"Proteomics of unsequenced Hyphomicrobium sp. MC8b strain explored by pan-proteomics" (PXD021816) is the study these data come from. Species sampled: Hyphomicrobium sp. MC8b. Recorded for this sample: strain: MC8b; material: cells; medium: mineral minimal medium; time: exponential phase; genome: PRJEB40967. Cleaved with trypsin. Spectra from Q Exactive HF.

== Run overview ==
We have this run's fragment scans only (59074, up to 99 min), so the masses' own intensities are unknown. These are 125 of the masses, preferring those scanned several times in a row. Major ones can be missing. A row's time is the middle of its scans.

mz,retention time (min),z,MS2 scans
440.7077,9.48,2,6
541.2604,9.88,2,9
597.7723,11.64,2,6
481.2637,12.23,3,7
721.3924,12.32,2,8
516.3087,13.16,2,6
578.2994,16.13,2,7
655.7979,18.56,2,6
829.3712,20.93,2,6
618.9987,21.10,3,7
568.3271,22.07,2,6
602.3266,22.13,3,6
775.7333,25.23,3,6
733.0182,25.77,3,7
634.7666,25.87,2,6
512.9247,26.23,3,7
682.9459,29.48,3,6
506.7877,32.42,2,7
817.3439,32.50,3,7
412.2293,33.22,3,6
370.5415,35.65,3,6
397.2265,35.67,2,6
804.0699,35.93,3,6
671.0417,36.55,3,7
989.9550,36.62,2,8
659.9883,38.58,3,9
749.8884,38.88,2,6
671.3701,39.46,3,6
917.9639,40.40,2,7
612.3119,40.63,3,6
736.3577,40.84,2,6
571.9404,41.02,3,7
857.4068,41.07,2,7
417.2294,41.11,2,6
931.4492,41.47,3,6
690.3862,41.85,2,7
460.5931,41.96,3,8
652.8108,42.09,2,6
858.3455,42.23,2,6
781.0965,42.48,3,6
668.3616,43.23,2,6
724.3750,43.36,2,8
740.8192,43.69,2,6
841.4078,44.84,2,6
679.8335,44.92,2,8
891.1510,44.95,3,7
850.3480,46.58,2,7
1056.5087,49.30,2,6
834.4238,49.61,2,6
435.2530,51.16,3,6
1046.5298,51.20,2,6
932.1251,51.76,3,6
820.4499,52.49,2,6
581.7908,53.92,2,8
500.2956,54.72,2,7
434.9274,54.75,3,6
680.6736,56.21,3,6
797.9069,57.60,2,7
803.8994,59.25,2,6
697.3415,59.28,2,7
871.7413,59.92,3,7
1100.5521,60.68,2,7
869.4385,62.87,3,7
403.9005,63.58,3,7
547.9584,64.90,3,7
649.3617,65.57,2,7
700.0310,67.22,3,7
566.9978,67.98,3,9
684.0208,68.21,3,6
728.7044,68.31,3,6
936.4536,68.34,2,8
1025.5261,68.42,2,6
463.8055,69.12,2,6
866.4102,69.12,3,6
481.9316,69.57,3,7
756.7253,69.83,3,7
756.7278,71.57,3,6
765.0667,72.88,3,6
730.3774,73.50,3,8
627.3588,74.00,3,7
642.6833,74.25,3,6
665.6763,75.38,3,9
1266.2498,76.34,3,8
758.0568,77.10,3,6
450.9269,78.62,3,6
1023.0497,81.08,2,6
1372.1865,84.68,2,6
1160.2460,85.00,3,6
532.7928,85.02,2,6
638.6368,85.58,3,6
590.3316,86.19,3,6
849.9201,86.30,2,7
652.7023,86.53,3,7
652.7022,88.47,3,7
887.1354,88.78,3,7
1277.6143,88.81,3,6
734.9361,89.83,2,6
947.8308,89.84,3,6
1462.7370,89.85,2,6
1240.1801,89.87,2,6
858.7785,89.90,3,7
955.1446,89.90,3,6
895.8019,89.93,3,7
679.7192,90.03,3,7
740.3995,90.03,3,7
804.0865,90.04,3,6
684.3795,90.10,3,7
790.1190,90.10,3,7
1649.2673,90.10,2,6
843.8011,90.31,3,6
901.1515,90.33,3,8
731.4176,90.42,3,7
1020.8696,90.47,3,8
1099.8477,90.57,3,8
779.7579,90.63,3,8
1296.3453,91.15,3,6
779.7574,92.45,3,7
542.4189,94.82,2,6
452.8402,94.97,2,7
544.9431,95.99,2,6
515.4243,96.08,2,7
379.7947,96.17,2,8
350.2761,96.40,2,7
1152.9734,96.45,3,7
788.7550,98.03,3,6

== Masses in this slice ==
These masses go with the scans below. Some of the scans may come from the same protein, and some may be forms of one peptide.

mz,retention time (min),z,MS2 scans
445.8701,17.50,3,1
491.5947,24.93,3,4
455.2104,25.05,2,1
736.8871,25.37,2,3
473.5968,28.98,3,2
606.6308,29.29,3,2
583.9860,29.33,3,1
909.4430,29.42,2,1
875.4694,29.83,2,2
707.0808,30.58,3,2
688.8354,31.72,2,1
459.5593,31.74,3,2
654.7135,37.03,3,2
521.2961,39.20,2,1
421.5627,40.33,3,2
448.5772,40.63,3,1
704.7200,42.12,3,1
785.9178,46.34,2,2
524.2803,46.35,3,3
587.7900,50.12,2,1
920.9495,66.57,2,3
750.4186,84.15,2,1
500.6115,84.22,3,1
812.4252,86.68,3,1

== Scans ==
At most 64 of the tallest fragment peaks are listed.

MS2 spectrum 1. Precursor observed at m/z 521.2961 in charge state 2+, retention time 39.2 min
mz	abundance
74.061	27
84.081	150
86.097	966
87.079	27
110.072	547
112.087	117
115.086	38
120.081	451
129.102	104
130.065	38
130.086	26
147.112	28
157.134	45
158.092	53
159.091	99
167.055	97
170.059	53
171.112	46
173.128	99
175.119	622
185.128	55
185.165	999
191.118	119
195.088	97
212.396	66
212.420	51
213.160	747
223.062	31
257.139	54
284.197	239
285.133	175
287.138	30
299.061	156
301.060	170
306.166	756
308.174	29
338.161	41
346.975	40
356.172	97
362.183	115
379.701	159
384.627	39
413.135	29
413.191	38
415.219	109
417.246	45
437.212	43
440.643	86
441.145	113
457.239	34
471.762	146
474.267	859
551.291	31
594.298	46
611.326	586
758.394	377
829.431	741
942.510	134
Assignments: y1 +R at 175.119, y3 +LE at 417.246, y4 +G at 474.267, y5 +H at 611.326, y5^2+ at 306.166, y6 +F at 758.394, y6^2+ at 379.701, y7 +A at 829.431, y7^2+ at 415.219, y8 +L at 942.510, y8^2+ at 471.762, b2 +VL at 213.160, b3 +A at 284.197, y1-NH3 at 158.092, y2-NH3 at 287.138, y4-NH3 at 457.239, y5-NH3 at 594.298, a2 at 185.165, internal-LA-CO at 157.134, internal-GL at 171.112, internal-LA at 185.128, internal-HG at 195.088, internal-FH-CO at 257.139, internal-FH at 285.133, internal-HGL at 308.174, internal-AFH at 356.172, internal-AFHG at 413.191, internal-HGLE at 437.212, Imm-L/I at 86.097, Imm-H at 110.072, Imm-R-NH3 at 112.087, Imm-F at 120.081
Interpretation: VLAFHGLER (confidence 99%)
Source protein: Large ribosomal subunit assembly factor BipA (bipA, A0A1I7NT25, Hyphomicrobium facile)

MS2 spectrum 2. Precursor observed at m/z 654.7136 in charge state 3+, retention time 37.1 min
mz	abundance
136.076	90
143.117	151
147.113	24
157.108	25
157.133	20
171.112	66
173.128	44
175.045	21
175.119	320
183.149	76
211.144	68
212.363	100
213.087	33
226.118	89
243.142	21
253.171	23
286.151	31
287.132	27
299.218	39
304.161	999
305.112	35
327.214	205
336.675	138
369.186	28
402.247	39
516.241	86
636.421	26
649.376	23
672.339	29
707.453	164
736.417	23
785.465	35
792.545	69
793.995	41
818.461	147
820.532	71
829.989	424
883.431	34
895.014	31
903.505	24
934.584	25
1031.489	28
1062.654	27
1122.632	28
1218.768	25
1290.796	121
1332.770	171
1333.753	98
Assignments: y1 +R at 175.119, y2 +E at 304.161, y4 +PD at 516.241, y5 +R at 672.339, y5^2+ at 336.675, y14^2+ at 818.461, b2 +GL at 171.112, b3 +R at 327.214, b6 +PIV at 636.421, b7 +A at 707.453, b8 +I at 820.532, b9 +N at 934.584, b12 +KID at 1290.796, b15^2+ +RPD at 829.989, y1-H2O at 157.108, y2-H2O at 286.151, y2-NH3 at 287.132, y7-NH3 at 883.431, a2 at 143.117, a3 at 299.218, a8 at 792.545, internal-PI-CO at 183.149, internal-PI at 211.144, internal-PD at 213.087, internal-DRP at 369.186
Interpretation: GLRPIVAINKIDRPDER (confidence 99%)
Source protein: Large ribosomal subunit assembly factor BipA (bipA, A0A1I7NT25, Hyphomicrobium facile)

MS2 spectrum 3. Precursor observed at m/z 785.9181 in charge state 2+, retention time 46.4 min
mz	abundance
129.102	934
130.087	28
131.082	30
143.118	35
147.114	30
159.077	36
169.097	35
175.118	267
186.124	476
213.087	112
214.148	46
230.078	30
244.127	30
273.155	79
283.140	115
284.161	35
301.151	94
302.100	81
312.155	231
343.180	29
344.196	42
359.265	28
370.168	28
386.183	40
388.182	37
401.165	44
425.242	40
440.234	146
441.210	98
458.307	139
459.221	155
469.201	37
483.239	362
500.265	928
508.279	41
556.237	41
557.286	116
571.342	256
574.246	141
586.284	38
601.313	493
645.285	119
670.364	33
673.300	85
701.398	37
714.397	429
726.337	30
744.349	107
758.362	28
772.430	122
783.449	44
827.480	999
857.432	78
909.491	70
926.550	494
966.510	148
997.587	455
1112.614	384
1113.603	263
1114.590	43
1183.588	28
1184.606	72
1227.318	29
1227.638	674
Assignments: y1 +R at 175.118, y4 +PPM at 500.265, y5 +T at 601.313, y6 +L at 714.397, y7 +L at 827.480, y8 +V at 926.550, y9 +A at 997.587, y10 +D at 1112.614, y11 +D at 1227.638, b2 +AS at 159.077, b4 +GK at 344.196, b5 +D at 459.221, b6 +D at 574.246, b7 +A at 645.285, b8 +V at 744.349, b9 +L at 857.432, y3-NH3 at 386.183, y4-NH3 at 483.239, b5-H2O at 441.210, b6-H2O at 556.237, b8-H2O at 726.337, a2 at 131.082, internal-GK at 186.124, internal-KD at 244.127, internal-SGK at 273.155, internal-GKD at 301.151, internal-DDA at 302.100, internal-SGKD at 388.182, internal-DDAV at 401.165
Interpretation: ASGKDDAVLLTPPMR (confidence 99%)
Source protein: Large ribosomal subunit assembly factor BipA (bipA, A0A1I7NT25, Hyphomicrobium facile)

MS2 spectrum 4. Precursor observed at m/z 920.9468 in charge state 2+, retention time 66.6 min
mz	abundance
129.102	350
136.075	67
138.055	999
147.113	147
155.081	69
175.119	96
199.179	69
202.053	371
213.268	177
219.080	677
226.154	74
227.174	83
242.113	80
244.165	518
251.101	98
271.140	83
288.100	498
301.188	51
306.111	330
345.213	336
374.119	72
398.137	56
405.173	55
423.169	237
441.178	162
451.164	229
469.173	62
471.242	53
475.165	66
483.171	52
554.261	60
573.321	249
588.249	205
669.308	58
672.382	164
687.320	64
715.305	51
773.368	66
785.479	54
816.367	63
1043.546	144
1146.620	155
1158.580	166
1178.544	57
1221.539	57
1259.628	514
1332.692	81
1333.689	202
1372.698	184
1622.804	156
Assignments: y1 +K at 147.113, y2 +P at 244.165, y3 +T at 345.213, y5 +EV at 573.321, y6 +V at 672.382, y7 +L at 785.479, y9 +EE at 1043.546, y10 +D at 1158.580, y11 +T at 1259.628, y12 +I at 1372.698, y14 +SY at 1622.804, b2 +AM[+15.9949] at 219.080, b3 +S at 306.111, b4 +Y at 469.173, y1-H2O at 129.102, y2-H2O at 226.154, b2-CH4SO at 155.081, b3-CH4SO at 242.113, b3-H2O at 288.100, b4-CH4SO at 405.173, b4-H2O at 451.164, a4 at 441.178, internal-SY at 251.101, internal-DEE at 374.119, internal-M[+15.9949]SY at 398.137, internal-EELV at 471.242, internal-TDEE at 475.165, Imm-Y at 136.075
Interpretation: AM[+15.9949]SYITDEELVEVTPK (confidence 99%)
Source protein: Large ribosomal subunit assembly factor BipA (bipA, A0A1I7NT25, Hyphomicrobium facile)

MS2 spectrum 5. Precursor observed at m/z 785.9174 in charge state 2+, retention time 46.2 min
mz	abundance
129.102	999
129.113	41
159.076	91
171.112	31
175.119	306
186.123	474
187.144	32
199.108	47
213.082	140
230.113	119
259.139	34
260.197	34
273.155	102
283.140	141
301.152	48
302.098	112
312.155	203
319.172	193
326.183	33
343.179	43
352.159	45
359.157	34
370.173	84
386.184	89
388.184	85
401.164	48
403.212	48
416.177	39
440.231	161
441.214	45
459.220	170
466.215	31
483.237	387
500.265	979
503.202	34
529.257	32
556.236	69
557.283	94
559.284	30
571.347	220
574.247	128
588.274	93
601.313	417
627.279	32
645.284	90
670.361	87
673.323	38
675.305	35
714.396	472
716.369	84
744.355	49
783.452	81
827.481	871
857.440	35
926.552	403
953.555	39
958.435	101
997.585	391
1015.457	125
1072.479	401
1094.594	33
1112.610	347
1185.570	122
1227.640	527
The same precursor as scan 3 and at about the same time. Shared peaks include that scan's y4, y5, y6, y7, y8, y9, y10 and y11.
Assignments: y1 +R at 175.119, y3 +PM at 403.212, y4 +P at 500.265, y5 +T at 601.313, y6 +L at 714.396, y7 +L at 827.481, y8 +V at 926.552, y9 +A at 997.585, y10 +D at 1112.610, y11 +D at 1227.640, b2 +AS at 159.076, b5 +GKD at 459.220, b6 +D at 574.247, b7 +A at 645.284, b8 +V at 744.355, b9 +L at 857.440, y3-NH3 at 386.184, y4-NH3 at 483.237, y10-H2O at 1094.594, b4-H2O at 326.183, b5-H2O at 441.214, b6-H2O at 556.236, b7-H2O at 627.279, internal-AV at 171.112, internal-GK at 186.123, internal-TP at 199.108, internal-SGK at 273.155, internal-GKD at 301.152, internal-DDA at 302.098, internal-KDD at 359.157, internal-SGKD at 388.184, internal-DDAV at 401.164, internal-GKDD at 416.177, Imm-R at 129.113
Interpretation: ASGKDDAVLLTPPMR (confidence 99%)
Source protein: Large ribosomal subunit assembly factor BipA (bipA, A0A1I7NT25, Hyphomicrobium facile)

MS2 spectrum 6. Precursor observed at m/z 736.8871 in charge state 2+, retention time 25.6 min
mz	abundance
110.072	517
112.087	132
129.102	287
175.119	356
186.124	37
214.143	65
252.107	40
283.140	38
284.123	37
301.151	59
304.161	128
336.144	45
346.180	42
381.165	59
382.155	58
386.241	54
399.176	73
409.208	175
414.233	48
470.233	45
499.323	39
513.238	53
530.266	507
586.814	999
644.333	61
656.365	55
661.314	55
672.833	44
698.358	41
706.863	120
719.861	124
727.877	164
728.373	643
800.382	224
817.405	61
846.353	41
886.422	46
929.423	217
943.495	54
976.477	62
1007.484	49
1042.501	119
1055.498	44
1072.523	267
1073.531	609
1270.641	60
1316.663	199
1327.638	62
Assignments: y1 +R at 175.119, y4 +GGG at 346.180, y6 +PS at 530.266, y8 +MR at 817.405, y8^2+ at 409.208, y11^2+ +LLE at 586.814, y12^2+ +D at 644.333, y13^2+ +G at 672.833, b2 +KG at 186.124, b3 +D at 301.151, b4 +L at 414.233, b6 +LE at 656.365, b8 +MR at 943.495, y6-NH3 at 513.238, y8-NH3 at 800.382, y9-NH3 at 929.423, y10-NH3 at 1042.501, y13-NH3 at 1327.638, b3-H2O at 283.140, b3-NH3 at 284.123, a4 at 386.241, precursor-H2O^2+ at 727.877, precursor-NH3^2+ at 728.373, Imm-R-NH3 at 112.087
Interpretation: KGDLLEMRPSGGGR (confidence 99%)
Source protein: Large ribosomal subunit assembly factor BipA (bipA, A0A1I7NT25, Hyphomicrobium facile)

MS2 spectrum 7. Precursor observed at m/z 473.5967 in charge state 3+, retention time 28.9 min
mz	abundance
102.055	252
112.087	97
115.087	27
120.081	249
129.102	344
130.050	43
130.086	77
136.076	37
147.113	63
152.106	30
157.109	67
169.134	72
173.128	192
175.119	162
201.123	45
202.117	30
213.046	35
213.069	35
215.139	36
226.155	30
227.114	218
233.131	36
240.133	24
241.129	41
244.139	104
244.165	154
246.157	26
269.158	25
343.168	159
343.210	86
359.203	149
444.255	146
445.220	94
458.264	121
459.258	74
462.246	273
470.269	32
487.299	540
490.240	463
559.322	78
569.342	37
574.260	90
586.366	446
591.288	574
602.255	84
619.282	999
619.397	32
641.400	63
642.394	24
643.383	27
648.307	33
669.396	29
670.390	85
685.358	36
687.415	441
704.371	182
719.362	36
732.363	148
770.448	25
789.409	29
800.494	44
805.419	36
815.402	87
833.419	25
Assignments: y1 +K at 147.113, y2 +P at 244.165, y4 +SR at 487.299, y5 +V at 586.366, y6 +T at 687.415, y7 +L at 800.494, b3 +REG at 343.168, b4 +F at 490.240, b5 +E at 619.282, b6 +L at 732.363, b7 +T at 833.419, y1-H2O at 129.102, y1-NH3 at 130.086, y2-H2O at 226.155, y4-NH3 at 470.269, y5-NH3 at 569.342, y6-H2O at 669.396, y6-NH3 at 670.390, b5-NH3 at 602.255, b7-H2O at 815.402, a4 at 462.246, a5 at 591.288, a6 at 704.371, a7 at 805.419, internal-TV-CO at 173.128, internal-TV at 201.123, internal-LT at 215.139, internal-SR at 244.139, internal-VSR at 343.210, internal-TVSR at 444.255, Imm-E at 102.055, Imm-R-NH3 at 112.087, Imm-F at 120.081
Interpretation: REGFELTVSRPK (confidence 99%)
Source protein: Large ribosomal subunit assembly factor BipA (bipA, A0A1I7NT25, Hyphomicrobium facile)

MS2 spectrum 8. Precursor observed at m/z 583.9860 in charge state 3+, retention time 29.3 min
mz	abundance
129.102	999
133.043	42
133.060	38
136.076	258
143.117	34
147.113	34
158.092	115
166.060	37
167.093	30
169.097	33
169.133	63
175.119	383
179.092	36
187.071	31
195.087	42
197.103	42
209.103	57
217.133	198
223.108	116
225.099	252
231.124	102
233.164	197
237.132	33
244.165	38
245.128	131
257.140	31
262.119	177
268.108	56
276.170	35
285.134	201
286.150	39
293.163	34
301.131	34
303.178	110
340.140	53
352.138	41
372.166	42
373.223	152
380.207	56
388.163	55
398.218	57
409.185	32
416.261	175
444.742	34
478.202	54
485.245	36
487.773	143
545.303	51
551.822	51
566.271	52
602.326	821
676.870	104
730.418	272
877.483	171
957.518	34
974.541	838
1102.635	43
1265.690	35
Assignments: y1 +R at 175.119, y3 +AG at 303.178, y4 +I at 416.261, y5 +E at 545.303, y6 +G at 602.326, y7 +K at 730.418, y8 +F at 877.483, y9 +P at 974.541, y9^2+ at 487.773, y10 +K at 1102.635, y10^2+ at 551.822, y11 +Y at 1265.690, y12^2+ +S at 676.870, b3 +LFH at 398.218, b4 +S at 485.245, y1-NH3 at 158.092, y3-NH3 at 286.150, y9-NH3 at 957.518, b3-H2O at 380.207, a2 at 233.164, internal-GE at 187.071, internal-HS-CO at 197.103, internal-PF-CO at 217.133, internal-HS at 225.099, internal-PF at 245.128, internal-FH-CO at 257.140, internal-FK at 276.170, internal-FH at 285.134, internal-FHS at 372.166, internal-KPF at 373.223, internal-HSY at 388.163, Imm-Y at 136.076
Interpretation: LFHSYKPFKGEIAGR (confidence 99%)
Source protein: a variant or close relative of Large ribosomal subunit assembly factor BipA (bipA, A0A1I7NT25, Hyphomicrobium facile)

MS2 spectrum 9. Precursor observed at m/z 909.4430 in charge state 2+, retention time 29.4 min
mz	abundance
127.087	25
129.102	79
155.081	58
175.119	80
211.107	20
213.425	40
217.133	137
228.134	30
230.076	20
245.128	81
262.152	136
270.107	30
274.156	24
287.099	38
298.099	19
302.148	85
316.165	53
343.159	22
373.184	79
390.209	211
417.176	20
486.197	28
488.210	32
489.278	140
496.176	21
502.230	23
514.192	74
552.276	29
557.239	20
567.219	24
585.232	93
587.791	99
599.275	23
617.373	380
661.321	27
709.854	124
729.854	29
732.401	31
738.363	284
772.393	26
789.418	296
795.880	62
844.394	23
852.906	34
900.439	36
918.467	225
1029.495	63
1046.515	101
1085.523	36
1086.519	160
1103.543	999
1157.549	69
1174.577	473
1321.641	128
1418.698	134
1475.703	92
Assignments: y1 +R at 175.119, y2 +S at 262.152, y3 +Q at 390.209, y4 +V at 489.278, y5 +K at 617.373, y6 +D at 732.401, y7 +G at 789.418, y8 +E at 918.467, y9 +Q at 1046.515, y10 +G at 1103.543, y10^2+ at 552.276, y11 +A at 1174.577, y11^2+ at 587.791, y12 +F at 1321.641, y12^2+ at 661.321, y13 +P at 1418.698, y13^2+ at 709.854, y14 +G at 1475.703, y14^2+ at 738.363, y15^2+ +D at 795.880, y16^2+ +N at 852.906, b2 +IN at 228.134, b3 +D at 343.159, y2-NH3 at 245.128, y3-NH3 at 373.184, y7-NH3 at 772.393, y9-NH3 at 1029.495, y10-H2O at 1085.523, y10-NH3 at 1086.519, y11-NH3 at 1157.549, y14-NH3^2+ at 729.854, y16-NH3^2+ at 844.394, b2-NH3 at 211.107, precursor-H2O^2+ at 900.439, internal-GP-CO at 127.087, internal-GP at 155.081, internal-ND at 230.076, internal-DGP at 270.107, internal-NDG at 287.099, internal-GPF at 302.148, internal-PFA at 316.165, internal-DGPF at 417.176
Interpretation: INDGPFAGQEGDKVQSR (confidence 99%)
Source protein: Large ribosomal subunit assembly factor BipA (bipA, A0A1I7NT25, Hyphomicrobium facile)

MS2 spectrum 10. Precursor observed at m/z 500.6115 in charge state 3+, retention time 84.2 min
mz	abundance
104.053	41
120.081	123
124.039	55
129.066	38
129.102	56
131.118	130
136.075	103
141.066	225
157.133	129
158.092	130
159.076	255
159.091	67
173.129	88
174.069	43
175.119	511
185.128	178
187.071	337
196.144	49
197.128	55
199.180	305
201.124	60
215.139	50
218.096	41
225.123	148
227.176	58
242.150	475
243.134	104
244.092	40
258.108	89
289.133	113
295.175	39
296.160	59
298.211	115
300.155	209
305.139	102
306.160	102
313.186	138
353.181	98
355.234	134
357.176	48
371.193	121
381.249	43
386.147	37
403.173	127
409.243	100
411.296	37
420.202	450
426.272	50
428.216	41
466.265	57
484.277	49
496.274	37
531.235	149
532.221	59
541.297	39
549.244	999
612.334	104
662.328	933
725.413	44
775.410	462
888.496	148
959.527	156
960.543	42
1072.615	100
Assignments: y1 +R at 175.119, y2 +M at 306.160, y3 +N at 420.202, y4 +E at 549.244, y5 +I at 662.328, y6 +L at 775.410, y7 +I at 888.496, y8 +A at 959.527, y9 +L at 1072.615, b2 +GE at 187.071, b3 +L at 300.155, b4 +Q at 428.216, b5 +L at 541.297, b6 +A at 612.334, b7 +I at 725.413, y1-NH3 at 158.092, y2-NH3 at 289.133, y3-NH3 at 403.173, y4-H2O at 531.235, y4-NH3 at 532.221, a2 at 159.076, internal-LA-CO at 157.133, internal-LA at 185.128, internal-IL-CO at 199.180, internal-EL-CO at 215.139, internal-EL-H2O at 225.123, internal-IL at 227.176, internal-LQ at 242.150, internal-EL at 243.134, internal-EN at 244.092, internal-LAI at 298.211, internal-QLA at 313.186, internal-ELQ-H2O at 353.181, internal-LQL at 355.234, internal-IEN at 357.176, internal-ELQ at 371.193, internal-LAIL at 411.296, internal-LQLA at 426.272, internal-ELQL at 484.277, Imm-M at 104.053
Interpretation: GELQLAILIENMR (confidence 99%)
Source protein: Large ribosomal subunit assembly factor BipA (bipA, A0A1I7NT25, Hyphomicrobium facile)

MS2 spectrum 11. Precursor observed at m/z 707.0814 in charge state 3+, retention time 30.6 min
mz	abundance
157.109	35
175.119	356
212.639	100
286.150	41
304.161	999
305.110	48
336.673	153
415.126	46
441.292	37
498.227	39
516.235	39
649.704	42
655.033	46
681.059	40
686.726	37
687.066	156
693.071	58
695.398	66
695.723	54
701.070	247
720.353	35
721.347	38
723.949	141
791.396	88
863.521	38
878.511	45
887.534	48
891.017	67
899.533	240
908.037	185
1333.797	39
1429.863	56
Assignments: y1 +R at 175.119, y2 +E at 304.161, y4 +PD at 516.235, y5^2+ +R at 336.673, b13^2+ at 723.949, b16^2+ +RPD at 908.037, y1-H2O at 157.109, y2-H2O at 286.150, y4-H2O at 498.227, b13-NH3 at 1429.863, b16-NH3^2+ at 899.533, precursor-NH3^3+ at 701.070
Interpretation: RGLRPIVAINKIDRPDER with an M+1 precursor (confidence 60%)
Source protein: Large ribosomal subunit assembly factor BipA (bipA, A0A1I7NT25, Hyphomicrobium facile), if the peptide is right

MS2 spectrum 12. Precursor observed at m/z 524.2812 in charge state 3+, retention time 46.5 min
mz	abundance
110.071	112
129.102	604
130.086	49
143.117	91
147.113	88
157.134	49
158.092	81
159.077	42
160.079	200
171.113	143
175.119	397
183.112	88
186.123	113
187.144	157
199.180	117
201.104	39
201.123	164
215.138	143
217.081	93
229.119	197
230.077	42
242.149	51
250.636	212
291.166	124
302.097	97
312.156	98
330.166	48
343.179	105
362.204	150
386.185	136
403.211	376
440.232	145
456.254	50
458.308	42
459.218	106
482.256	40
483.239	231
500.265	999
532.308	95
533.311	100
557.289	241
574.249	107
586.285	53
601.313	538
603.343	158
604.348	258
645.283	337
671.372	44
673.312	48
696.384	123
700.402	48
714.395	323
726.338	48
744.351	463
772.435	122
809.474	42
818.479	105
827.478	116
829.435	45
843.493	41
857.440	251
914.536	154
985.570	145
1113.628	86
The same neutral mass as scan 3, at another charge and at about the same time. The peaks in common include scan 3's b7, b8, b9, y1, y4, y5, y6 and y7.
Assignments: y1 +R at 175.119, y3 +PM at 403.211, y4 +P at 500.265, y4^2+ at 250.636, y5 +T at 601.313, y6 +L at 714.395, y7 +L at 827.478, b2 +AS at 159.077, b5 +GKD at 459.218, b6 +D at 574.249, b7 +A at 645.283, b8 +V at 744.351, b9 +L at 857.440, y1-NH3 at 158.092, y3-NH3 at 386.185, y4-H2O at 482.256, y4-NH3 at 483.239, y6-H2O at 696.384, y7-H2O at 809.474, b8-H2O at 726.338, a9 at 829.435, internal-AV-CO at 143.117, internal-AV at 171.113, internal-GK at 186.123, internal-LT-CO at 187.144, internal-LT at 215.138, internal-DDA at 302.097
Interpretation: ASGKDDAVLLTPPMR (confidence 99%)
Source protein: Large ribosomal subunit assembly factor BipA (bipA, A0A1I7NT25, Hyphomicrobium facile)

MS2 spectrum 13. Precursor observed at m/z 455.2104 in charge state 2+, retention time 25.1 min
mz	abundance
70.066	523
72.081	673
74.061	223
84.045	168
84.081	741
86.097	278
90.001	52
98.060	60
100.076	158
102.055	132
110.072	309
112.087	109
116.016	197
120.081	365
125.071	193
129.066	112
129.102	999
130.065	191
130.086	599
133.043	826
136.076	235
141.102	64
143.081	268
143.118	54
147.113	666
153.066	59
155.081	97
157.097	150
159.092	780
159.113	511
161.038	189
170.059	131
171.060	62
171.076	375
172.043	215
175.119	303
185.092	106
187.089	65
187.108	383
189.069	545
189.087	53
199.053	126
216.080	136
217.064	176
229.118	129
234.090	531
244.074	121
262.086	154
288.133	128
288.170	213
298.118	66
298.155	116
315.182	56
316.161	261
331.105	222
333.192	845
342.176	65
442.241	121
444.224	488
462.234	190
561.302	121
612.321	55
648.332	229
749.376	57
Assignments: y1 +K at 147.113, y2 +W at 333.192, y3 +E at 462.234, y4 +V at 561.302, y5 +S at 648.332, y6 +T at 749.376, b2 +C[+57.0215]T at 262.086, y1-H2O at 129.102, y1-NH3 at 130.086, y2-H2O at 315.182, y2-NH3 at 316.161, y3-H2O at 444.224, b2-H2O at 244.074, b3-H2O at 331.105, a1 at 133.043, a2 at 234.090, internal-SV-CO at 159.113, internal-TS-H2O at 171.076, internal-SV at 187.108, internal-TS at 189.087, internal-VE at 229.118, Imm-V at 72.081, Imm-T at 74.061, Imm-E-H2O at 84.045, Imm-K-NH3 at 84.081, Imm-E at 102.055, Imm-W at 159.092
Interpretation: C[+57.0215]TSVEWK (confidence 99%)
Source protein: Large ribosomal subunit assembly factor BipA (bipA, A0A1I7NT25, Hyphomicrobium facile)

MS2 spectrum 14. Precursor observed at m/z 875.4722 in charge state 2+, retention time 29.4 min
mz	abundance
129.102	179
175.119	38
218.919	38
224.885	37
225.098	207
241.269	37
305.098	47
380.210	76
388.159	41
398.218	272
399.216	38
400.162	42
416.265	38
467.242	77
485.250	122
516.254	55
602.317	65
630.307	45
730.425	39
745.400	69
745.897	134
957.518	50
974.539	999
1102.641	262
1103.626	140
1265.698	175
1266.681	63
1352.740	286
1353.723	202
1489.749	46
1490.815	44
Same neutral mass as scan 8, at another charge and at about the same time. Shared peaks include that scan's b4, y1, y4, y6, y7, y9, y10 and y11.
Assignments: y1 +R at 175.119, y4 +IAG at 416.265, y6 +GE at 602.317, y7 +K at 730.425, y9 +PF at 974.539, y10 +K at 1102.641, y11 +Y at 1265.698, y12 +S at 1352.740, y13^2+ +H at 745.400, b3 +LFH at 398.218, b4 +S at 485.250, y9-NH3 at 957.518, b3-H2O at 380.210, b4-H2O at 467.242, b5-H2O at 630.307, internal-HS at 225.098, internal-HSY at 388.159, internal-HSYK at 516.254
Interpretation: LFHSYKPFKGEIAGR (confidence 99%)
Source protein: a variant or close relative of Large ribosomal subunit assembly factor BipA (bipA, A0A1I7NT25, Hyphomicrobium facile)

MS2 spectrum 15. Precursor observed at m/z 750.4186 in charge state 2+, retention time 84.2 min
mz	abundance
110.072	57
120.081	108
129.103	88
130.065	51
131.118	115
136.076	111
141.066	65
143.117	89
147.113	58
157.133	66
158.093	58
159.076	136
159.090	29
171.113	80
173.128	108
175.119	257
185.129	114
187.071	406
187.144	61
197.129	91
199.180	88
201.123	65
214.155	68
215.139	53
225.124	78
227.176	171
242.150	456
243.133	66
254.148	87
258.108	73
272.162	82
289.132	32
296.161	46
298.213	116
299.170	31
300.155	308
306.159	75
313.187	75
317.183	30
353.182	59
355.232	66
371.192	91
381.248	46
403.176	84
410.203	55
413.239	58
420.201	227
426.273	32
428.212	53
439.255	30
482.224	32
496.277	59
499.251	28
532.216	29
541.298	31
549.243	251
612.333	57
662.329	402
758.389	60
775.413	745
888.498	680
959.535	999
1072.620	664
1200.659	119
Same neutral mass as scan 10, in a different charge state and at about the same time. Recurring here: scan 10's y2, y3, y4, y5, y6, y7, y8 and y9.
Assignments: y1 +R at 175.119, y2 +M at 306.159, y3 +N at 420.201, y4 +E at 549.243, y5 +I at 662.329, y6 +L at 775.413, y7 +I at 888.498, y8 +A at 959.535, y9 +L at 1072.620, b2 +GE at 187.071, b3 +L at 300.155, b4 +Q at 428.212, b5 +L at 541.298, b6 +A at 612.333, y1-NH3 at 158.093, y2-NH3 at 289.132, y3-NH3 at 403.176, y4-NH3 at 532.216, y6-NH3 at 758.389, b4-H2O at 410.203, a2 at 159.076, a3 at 272.162, internal-LA-CO at 157.133, internal-LA at 185.129, internal-IL-CO at 199.180, internal-LQ-CO at 214.155, internal-EL-CO at 215.139, internal-EL-H2O at 225.124, internal-IL at 227.176, internal-LQ at 242.150, internal-EL at 243.133, internal-LAI at 298.213, internal-QLA at 313.187, internal-ELQ-H2O at 353.182, internal-LQL at 355.232, internal-ELQ at 371.192, internal-LQLA at 426.273
Interpretation: GELQLAILIENMR (confidence 99%)
Source protein: Large ribosomal subunit assembly factor BipA (bipA, A0A1I7NT25, Hyphomicrobium facile)

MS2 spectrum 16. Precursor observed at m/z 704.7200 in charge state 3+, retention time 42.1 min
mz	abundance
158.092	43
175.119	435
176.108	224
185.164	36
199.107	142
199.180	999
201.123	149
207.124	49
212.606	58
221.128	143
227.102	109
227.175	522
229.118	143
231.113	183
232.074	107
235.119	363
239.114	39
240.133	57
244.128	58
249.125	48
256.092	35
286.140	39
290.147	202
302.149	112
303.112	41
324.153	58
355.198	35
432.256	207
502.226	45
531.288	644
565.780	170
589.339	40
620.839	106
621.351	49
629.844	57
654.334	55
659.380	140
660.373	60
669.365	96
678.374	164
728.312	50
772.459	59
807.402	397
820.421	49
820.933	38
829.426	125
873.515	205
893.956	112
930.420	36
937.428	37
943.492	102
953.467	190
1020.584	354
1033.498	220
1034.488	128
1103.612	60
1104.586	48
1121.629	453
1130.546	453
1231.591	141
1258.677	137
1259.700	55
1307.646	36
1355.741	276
Assignments: y1 +R at 175.119, y5 at 531.288, y6 +K at 659.380, y7 +L at 772.459, y8 +T at 873.515, y9 +F at 1020.584, y10 +T at 1121.629, y11 +H at 1258.677, y11^2+ at 629.844, y12 +P at 1355.741, y12^2+ at 678.374, y16^2+ at 829.426, y17^2+ +E at 893.956, y18^2+ +V at 943.492, b2 +LI at 227.175, y1-NH3 at 158.092, y10-H2O at 1103.612, y11-H2O^2+ at 620.839, y12-H2O^2+ at 669.365, y16-H2O^2+ at 820.421, a2 at 199.180, internal-VE-CO at 201.123, internal-PH-CO at 207.124, internal-TF-CO at 221.128, internal-VE at 229.118, internal-TF-H2O at 231.113, internal-PH at 235.119, internal-HT at 239.114, internal-TF at 249.125, internal-VEG at 286.140
Interpretation: LIVEGSASPHTFTLKPSTAR (confidence 99%)
Source protein: High-affinity zinc uptake system protein ZnuA (SAMN04488557_0425, A0A1I7MVF3, Hyphomicrobium facile)

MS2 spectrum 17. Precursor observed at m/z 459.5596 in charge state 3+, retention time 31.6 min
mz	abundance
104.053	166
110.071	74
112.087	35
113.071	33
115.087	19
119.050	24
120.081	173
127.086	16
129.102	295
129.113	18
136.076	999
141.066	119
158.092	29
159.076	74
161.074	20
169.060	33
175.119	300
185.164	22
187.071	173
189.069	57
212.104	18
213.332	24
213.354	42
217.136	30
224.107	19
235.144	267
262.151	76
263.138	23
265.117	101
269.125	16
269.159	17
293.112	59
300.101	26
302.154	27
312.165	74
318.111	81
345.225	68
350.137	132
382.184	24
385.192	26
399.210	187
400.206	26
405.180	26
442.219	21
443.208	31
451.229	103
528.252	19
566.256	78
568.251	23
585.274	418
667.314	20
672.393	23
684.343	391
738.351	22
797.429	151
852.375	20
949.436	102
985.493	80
Assignments: y1 +R at 175.119, y2 +S at 262.151, y3 +H at 399.210, y4 +E at 528.252, y5 +G at 585.274, y6 +V at 684.343, y7 +I at 797.429, y9 +GM at 985.493, b2 +VY at 263.138, y1-NH3 at 158.092, y3-NH3 at 382.184, y5-NH3 at 568.251, y6-NH3 at 667.314, a2 at 235.144, internal-EG-CO at 159.076, internal-GM-CO at 161.074, internal-EG-H2O at 169.060, internal-EG at 187.071, internal-GM at 189.069, internal-YE-CO at 265.117, internal-YE at 293.112, internal-EGM-H2O at 300.101, internal-GMI at 302.154, internal-EGM at 318.111, internal-YEG at 350.137, Imm-M at 104.053, Imm-H at 110.071, Imm-R-NH3 at 112.087, Imm-R at 129.113, Imm-Y at 136.076
Interpretation: VYEGMIVGEHSR (confidence 99%)
Source protein: Large ribosomal subunit assembly factor BipA (bipA, A0A1I7NT25, Hyphomicrobium facile)

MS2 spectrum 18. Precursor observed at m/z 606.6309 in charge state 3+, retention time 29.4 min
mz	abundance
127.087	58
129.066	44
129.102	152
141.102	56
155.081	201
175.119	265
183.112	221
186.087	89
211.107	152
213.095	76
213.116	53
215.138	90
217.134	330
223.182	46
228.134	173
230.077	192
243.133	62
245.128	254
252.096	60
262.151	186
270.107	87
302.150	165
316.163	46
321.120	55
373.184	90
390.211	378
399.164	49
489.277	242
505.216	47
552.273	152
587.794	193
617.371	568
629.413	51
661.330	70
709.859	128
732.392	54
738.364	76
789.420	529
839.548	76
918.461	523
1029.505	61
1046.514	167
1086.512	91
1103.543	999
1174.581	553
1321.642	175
Same neutral mass as scan 9, at another charge and at about the same time. The peaks in common include that scan's y10, y10^2+, y11, y11^2+, y12, y12^2+, y13^2+ and y14^2+.
Assignments: y1 +R at 175.119, y2 +S at 262.151, y3 +Q at 390.211, y4 +V at 489.277, y5 +K at 617.371, y6 +D at 732.392, y7 +G at 789.420, y8 +E at 918.461, y9 +Q at 1046.514, y10 +G at 1103.543, y10^2+ at 552.273, y11 +A at 1174.581, y11^2+ at 587.794, y12 +F at 1321.642, y12^2+ at 661.330, y13^2+ +P at 709.859, y14^2+ +G at 738.364, b2 +IN at 228.134, y2-NH3 at 245.128, y3-NH3 at 373.184, y9-NH3 at 1029.505, y10-NH3 at 1086.512, b2-NH3 at 211.107, internal-GP-CO at 127.087, internal-AG at 129.066, internal-GP at 155.081, internal-GQ at 186.087, internal-ND at 230.077, internal-DGP at 270.107, internal-GPF at 302.150, internal-PFA at 316.163
Interpretation: INDGPFAGQEGDKVQSR (confidence 99%)
Source protein: Large ribosomal subunit assembly factor BipA (bipA, A0A1I7NT25, Hyphomicrobium facile)

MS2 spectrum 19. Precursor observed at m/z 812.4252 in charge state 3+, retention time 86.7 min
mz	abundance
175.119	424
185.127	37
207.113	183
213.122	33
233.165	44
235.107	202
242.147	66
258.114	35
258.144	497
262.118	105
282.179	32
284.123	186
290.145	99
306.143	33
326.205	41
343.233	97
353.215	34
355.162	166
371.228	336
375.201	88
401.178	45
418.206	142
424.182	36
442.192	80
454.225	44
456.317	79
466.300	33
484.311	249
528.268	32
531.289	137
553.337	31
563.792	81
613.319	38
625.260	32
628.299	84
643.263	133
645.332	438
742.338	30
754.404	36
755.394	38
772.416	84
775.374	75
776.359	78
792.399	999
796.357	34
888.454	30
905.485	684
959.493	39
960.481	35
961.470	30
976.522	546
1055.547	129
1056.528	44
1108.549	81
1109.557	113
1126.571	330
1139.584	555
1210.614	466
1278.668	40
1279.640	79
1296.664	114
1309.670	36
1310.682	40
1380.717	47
Assignments: y1 +R at 175.119, y2 +D at 290.145, y3 +Q at 418.206, y4 +L at 531.289, y5 +N at 645.332, y6 +F at 792.399, y7 +I at 905.485, y8 +A at 976.522, y9 +Y at 1139.584, y10 +A at 1210.614, y11 +V at 1309.670, y12 +A at 1380.717, y13^2+ +E at 755.394, b3 +TGV at 258.144, b4 +L at 371.228, b5 +I at 484.311, b8 +SNS at 772.416, b11 +PGE at 1055.547, b12 +A at 1126.571, b14 +VA at 1296.664, y3-NH3 at 401.178, y5-NH3 at 628.299, y6-NH3 at 775.374, y7-NH3 at 888.454, y8-NH3 at 959.493, b4-H2O at 353.215, b5-H2O at 466.300, b6-H2O at 553.337, b8-H2O at 754.404, b12-H2O at 1108.549, b12-NH3 at 1109.557, b14-H2O at 1278.668, b14-NH3 at 1279.640, a4 at 343.233, a5 at 456.317, internal-AI at 185.127, internal-AY-CO at 207.113, internal-AY at 235.107, internal-LQ at 242.147, internal-FN at 262.118, internal-PGE at 284.123, internal-AYA at 306.143, internal-PGEA at 355.162, internal-IFN at 375.201, y11 13C at 1310.682
Interpretation: TGVLISNSPGEAVAYAIFNLQDR (confidence 99%)
Source protein: Large ribosomal subunit assembly factor BipA (bipA, A0A1I7NT25, Hyphomicrobium facile)

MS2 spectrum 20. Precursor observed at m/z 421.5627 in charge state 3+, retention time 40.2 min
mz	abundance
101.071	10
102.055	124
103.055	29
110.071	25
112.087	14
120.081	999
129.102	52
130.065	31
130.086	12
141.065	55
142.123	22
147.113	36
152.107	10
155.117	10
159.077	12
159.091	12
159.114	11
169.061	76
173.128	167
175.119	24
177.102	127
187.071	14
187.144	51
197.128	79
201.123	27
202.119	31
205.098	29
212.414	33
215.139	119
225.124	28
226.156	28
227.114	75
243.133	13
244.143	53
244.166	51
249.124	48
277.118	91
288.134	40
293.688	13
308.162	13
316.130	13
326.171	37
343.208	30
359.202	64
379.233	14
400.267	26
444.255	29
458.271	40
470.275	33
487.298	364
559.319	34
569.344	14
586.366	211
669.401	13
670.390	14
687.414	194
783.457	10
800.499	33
Relative to scan 7, this peptide measures about 156.10 Da lighter. Shared peaks include scan 7's y1, y2, y4, y5, y6 and y7. Shifted by that mass: scan 7's b3 to 187.071 (b2 here).
Assignments: y1 +K at 147.113, y2 +P at 244.166, y3 +R at 400.267, y4 +S at 487.298, y5 +V at 586.366, y5^2+ at 293.688, y6 +T at 687.414, y7 +L at 800.499, b2 +EG at 187.071, y1-H2O at 129.102, y1-NH3 at 130.086, y2-H2O at 226.156, y4-NH3 at 470.275, y5-NH3 at 569.344, y6-H2O at 669.401, y6-NH3 at 670.390, b2-H2O at 169.061, b3-H2O at 316.130, a1 at 102.055, a2 at 159.077, internal-TV-CO at 173.128, internal-GF-CO at 177.102, internal-LT-CO at 187.144, internal-LT-H2O at 197.128, internal-TV at 201.123, internal-GF at 205.098, internal-LT at 215.139, internal-EL-H2O at 225.124, internal-EL at 243.133, internal-FE-CO at 249.124, internal-FE at 277.118, internal-VSR at 343.208, internal-TVSR at 444.255, Imm-R-NH3 at 112.087, Imm-F at 120.081
Interpretation: EGFELTVSRPK (confidence 99%)
Source protein: Large ribosomal subunit assembly factor BipA (bipA, A0A1I7NT25, Hyphomicrobium facile)

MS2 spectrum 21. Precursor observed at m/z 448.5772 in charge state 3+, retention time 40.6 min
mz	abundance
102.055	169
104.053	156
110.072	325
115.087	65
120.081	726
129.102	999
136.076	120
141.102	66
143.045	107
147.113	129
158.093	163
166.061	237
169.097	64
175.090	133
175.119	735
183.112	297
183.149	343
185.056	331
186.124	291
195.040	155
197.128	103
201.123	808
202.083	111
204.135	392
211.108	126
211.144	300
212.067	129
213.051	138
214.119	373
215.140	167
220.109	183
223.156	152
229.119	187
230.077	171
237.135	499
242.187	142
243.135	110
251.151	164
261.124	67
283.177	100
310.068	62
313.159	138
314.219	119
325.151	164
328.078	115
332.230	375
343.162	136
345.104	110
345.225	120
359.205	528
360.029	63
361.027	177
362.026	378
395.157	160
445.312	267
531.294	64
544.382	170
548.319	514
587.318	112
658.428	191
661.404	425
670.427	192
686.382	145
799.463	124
Assignments: y1 +K at 147.113, y2 +G at 204.135, y3 +K at 332.230, y4 +L at 445.312, y4^2+ at 223.156, y5 +V at 544.382, y6 +N at 658.428, b2 +DN at 230.077, b3 +D at 345.104, y1-H2O at 129.102, y2-H2O at 186.124, y3-H2O at 314.219, b2-H2O at 212.067, b2-NH3 at 213.051, b3-NH3 at 328.078, a2 at 202.083, Imm-E at 102.055
Interpretation: DNDLEVNVLKGK (confidence 50%); alternatively DNDLEVNVIKGK (confidence 50%)
Source protein: a variant or close relative of Large ribosomal subunit assembly factor BipA (bipA, A0A1I7NT25, Hyphomicrobium facile)

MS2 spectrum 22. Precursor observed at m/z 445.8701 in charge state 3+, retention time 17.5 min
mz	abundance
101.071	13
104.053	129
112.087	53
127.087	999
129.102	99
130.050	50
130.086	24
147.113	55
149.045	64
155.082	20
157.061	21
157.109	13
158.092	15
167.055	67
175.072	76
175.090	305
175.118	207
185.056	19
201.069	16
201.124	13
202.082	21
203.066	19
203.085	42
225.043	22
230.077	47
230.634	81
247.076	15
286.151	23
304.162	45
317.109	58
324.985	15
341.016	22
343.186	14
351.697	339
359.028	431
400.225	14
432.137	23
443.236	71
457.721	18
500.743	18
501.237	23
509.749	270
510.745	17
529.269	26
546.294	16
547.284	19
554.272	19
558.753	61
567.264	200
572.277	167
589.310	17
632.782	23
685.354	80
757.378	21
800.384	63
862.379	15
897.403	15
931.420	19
Assignments: y1 +R at 175.118, y2 +E at 304.162, y3^2+ +R at 230.634, y4 +E at 589.310, y5^2+ +I at 351.697, y8^2+ +SND at 509.749, y9^2+ +D at 567.264, y10^2+ +M at 632.782, b2 +AM at 203.085, y1-H2O at 157.109, y1-NH3 at 158.092, y2-H2O at 286.151, y3-NH3 at 443.236, y4-NH3 at 572.277, y5-NH3 at 685.354, y5-NH3^2+ at 343.186, y6-NH3 at 800.384, y7-NH3^2+ at 457.721, y8-H2O^2+ at 500.743, y8-NH3^2+ at 501.237, y9-NH3^2+ at 558.753, a2 at 175.090, internal-DS-CO at 175.072, internal-DS-H2O at 185.056, internal-SN at 202.082, internal-DS at 203.066, internal-ND at 230.077, internal-MD at 247.076, internal-DSN at 317.109, internal-DSND at 432.137, Imm-M at 104.053, Imm-R-NH3 at 112.087
Interpretation: AMDSNDIERER (confidence 99%)
Source protein: Large ribosomal subunit assembly factor BipA (bipA, A0A1I7NT25, Hyphomicrobium facile)

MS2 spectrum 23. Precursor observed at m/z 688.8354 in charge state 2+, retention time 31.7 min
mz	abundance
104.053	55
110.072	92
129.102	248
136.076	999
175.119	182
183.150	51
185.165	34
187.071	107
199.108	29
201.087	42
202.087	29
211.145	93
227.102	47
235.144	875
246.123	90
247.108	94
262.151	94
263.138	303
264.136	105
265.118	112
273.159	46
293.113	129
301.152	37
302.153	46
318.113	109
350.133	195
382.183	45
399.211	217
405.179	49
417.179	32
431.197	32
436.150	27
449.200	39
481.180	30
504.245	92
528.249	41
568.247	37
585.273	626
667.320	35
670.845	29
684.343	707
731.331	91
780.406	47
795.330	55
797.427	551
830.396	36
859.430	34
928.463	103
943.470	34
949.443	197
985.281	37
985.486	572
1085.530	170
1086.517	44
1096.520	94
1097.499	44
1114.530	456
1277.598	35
The same neutral mass as scan 17, in a different charge state and at about the same time. Shared peaks include scan 17's y1, y2, y3, y4, y5, y6, y7 and y9.
Assignments: y1 +R at 175.119, y2 +S at 262.151, y3 +H at 399.211, y4 +E at 528.249, y5 +G at 585.273, y6 +V at 684.343, y7 +I at 797.427, y8 +M at 928.463, y9 +G at 985.486, y10 +E at 1114.530, y11 +Y at 1277.598, b2 +VY at 263.138, b4 +EG at 449.200, y3-NH3 at 382.183, y5-NH3 at 568.247, y6-NH3 at 667.320, y7-NH3 at 780.406, y10-H2O at 1096.520, b4-H2O at 431.197, b10-H2O at 1097.499, a2 at 235.144, internal-EG at 187.071, internal-YE-CO at 265.118, internal-YE at 293.113, internal-GMI at 302.153, internal-EGM at 318.113, internal-YEG at 350.133, Imm-M at 104.053, Imm-H at 110.072, Imm-Y at 136.076
Interpretation: VYEGMIVGEHSR (confidence 99%)
Source protein: Large ribosomal subunit assembly factor BipA (bipA, A0A1I7NT25, Hyphomicrobium facile)

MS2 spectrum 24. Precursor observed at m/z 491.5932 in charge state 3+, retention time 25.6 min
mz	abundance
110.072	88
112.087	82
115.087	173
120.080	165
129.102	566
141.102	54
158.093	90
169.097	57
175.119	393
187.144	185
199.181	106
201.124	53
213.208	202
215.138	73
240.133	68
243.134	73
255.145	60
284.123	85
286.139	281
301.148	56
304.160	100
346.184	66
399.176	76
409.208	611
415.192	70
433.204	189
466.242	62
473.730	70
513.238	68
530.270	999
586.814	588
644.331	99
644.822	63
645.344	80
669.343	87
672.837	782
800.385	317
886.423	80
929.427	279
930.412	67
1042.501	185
Same neutral mass as scan 6, at another charge and at about the same time. Shared peaks include that scan's b3, y1, y4, y6, y8^2+, y11^2+, y12^2+ and y13^2+.
Assignments: y1 +R at 175.119, y4 +GGG at 346.184, y6 +PS at 530.270, y8^2+ +MR at 409.208, y9^2+ +E at 473.730, y11^2+ +LL at 586.814, y12^2+ +D at 644.331, y13^2+ +G at 672.837, b3 +KGD at 301.148, y1-NH3 at 158.093, y6-NH3 at 513.238, y7-NH3 at 669.343, y8-NH3 at 800.385, y9-NH3 at 929.427, y10-NH3 at 1042.501, b2-NH3 at 169.097, b3-NH3 at 284.123, internal-LE-CO at 215.138, internal-LE at 243.134, internal-GDL at 286.139, Imm-R-NH3 at 112.087
Interpretation: KGDLLEMRPSGGGR (confidence 99%)
Source protein: Large ribosomal subunit assembly factor BipA (bipA, A0A1I7NT25, Hyphomicrobium facile)

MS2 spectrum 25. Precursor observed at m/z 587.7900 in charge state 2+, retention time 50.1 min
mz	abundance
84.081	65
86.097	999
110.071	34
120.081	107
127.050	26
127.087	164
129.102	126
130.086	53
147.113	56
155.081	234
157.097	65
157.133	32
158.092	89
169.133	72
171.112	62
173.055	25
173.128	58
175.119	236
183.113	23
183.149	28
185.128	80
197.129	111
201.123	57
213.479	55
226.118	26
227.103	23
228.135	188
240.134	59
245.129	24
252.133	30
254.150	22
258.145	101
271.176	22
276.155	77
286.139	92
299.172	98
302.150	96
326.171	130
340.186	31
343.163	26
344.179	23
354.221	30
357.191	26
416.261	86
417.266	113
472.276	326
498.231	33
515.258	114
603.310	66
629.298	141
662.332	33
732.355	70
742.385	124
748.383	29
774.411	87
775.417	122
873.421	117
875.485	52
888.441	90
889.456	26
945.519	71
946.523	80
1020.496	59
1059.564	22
Assignments: y1 +R at 175.119, y4 +PQD at 515.258, y5 +N at 629.298, y6 +I at 742.385, y7 +M at 873.421, y8 +F at 1020.496, b2 +GP at 155.081, b3 +F at 302.150, y1-NH3 at 158.092, y4-NH3 at 498.231, a2 at 127.087, internal-PQ at 226.118, internal-IN at 228.135, internal-PF at 245.129, Imm-L/I at 86.097, Imm-F at 120.081
Interpretation: GPFMINPQDR (confidence 99%)
Source protein: a variant or close relative of Large ribosomal subunit assembly factor BipA (bipA, A0A1I7NT25, Hyphomicrobium facile)

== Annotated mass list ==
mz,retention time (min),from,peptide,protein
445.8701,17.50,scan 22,AMDSNDIERER,bipA
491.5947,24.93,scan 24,KGDLLEMRPSGGGR,bipA
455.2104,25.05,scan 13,C[+57.0215]TSVEWK,bipA
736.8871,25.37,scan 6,KGDLLEMRPSGGGR,bipA
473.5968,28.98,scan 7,REGFELTVSRPK,bipA
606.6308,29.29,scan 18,INDGPFAGQEGDKVQSR,bipA
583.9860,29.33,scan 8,LFHSYKPFKGEIAGR,a variant or close relative of bipA
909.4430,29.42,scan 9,INDGPFAGQEGDKVQSR,bipA
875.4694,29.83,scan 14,LFHSYKPFKGEIAGR,a variant or close relative of bipA
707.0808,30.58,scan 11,RGLRPIVAINKIDRPDER with an M+1 precursor (uncertain),"bipA, if the peptide is right"
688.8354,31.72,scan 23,VYEGMIVGEHSR,bipA
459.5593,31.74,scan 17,VYEGMIVGEHSR,bipA
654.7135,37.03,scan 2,GLRPIVAINKIDRPDER,bipA
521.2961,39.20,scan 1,VLAFHGLER,bipA
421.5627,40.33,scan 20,EGFELTVSRPK,bipA
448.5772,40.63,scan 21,DNDLEVNVLKGK (I or L uncertain),a variant or close relative of bipA
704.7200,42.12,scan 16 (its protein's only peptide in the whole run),LIVEGSASPHTFTLKPSTAR,High-affinity zinc uptake system protein ZnuA (A0A1I7MVF3) (rests on one peptide)
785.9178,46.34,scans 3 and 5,ASGKDDAVLLTPPMR,bipA
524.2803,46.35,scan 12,ASGKDDAVLLTPPMR,bipA
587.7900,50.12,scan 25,GPFMINPQDR,a variant or close relative of bipA
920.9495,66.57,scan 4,AM[+15.9949]SYITDEELVEVTPK,bipA
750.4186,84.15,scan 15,GELQLAILIENMR,bipA
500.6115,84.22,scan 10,GELQLAILIENMR,bipA
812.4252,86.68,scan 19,TGVLISNSPGEAVAYAIFNLQDR,bipA

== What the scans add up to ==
- Scans 1, 2, 3, 4, 5, 6, 7, 8, 9, 10, 12, 13, 14, 15, 17, 18, 19, 20, 21, 22, 23, 24 and 25: 16 peptides of Large ribosomal subunit assembly factor BipA (bipA, A0A1I7NT25, Hyphomicrobium facile) or of its close relatives. Scan 11 may belong here too.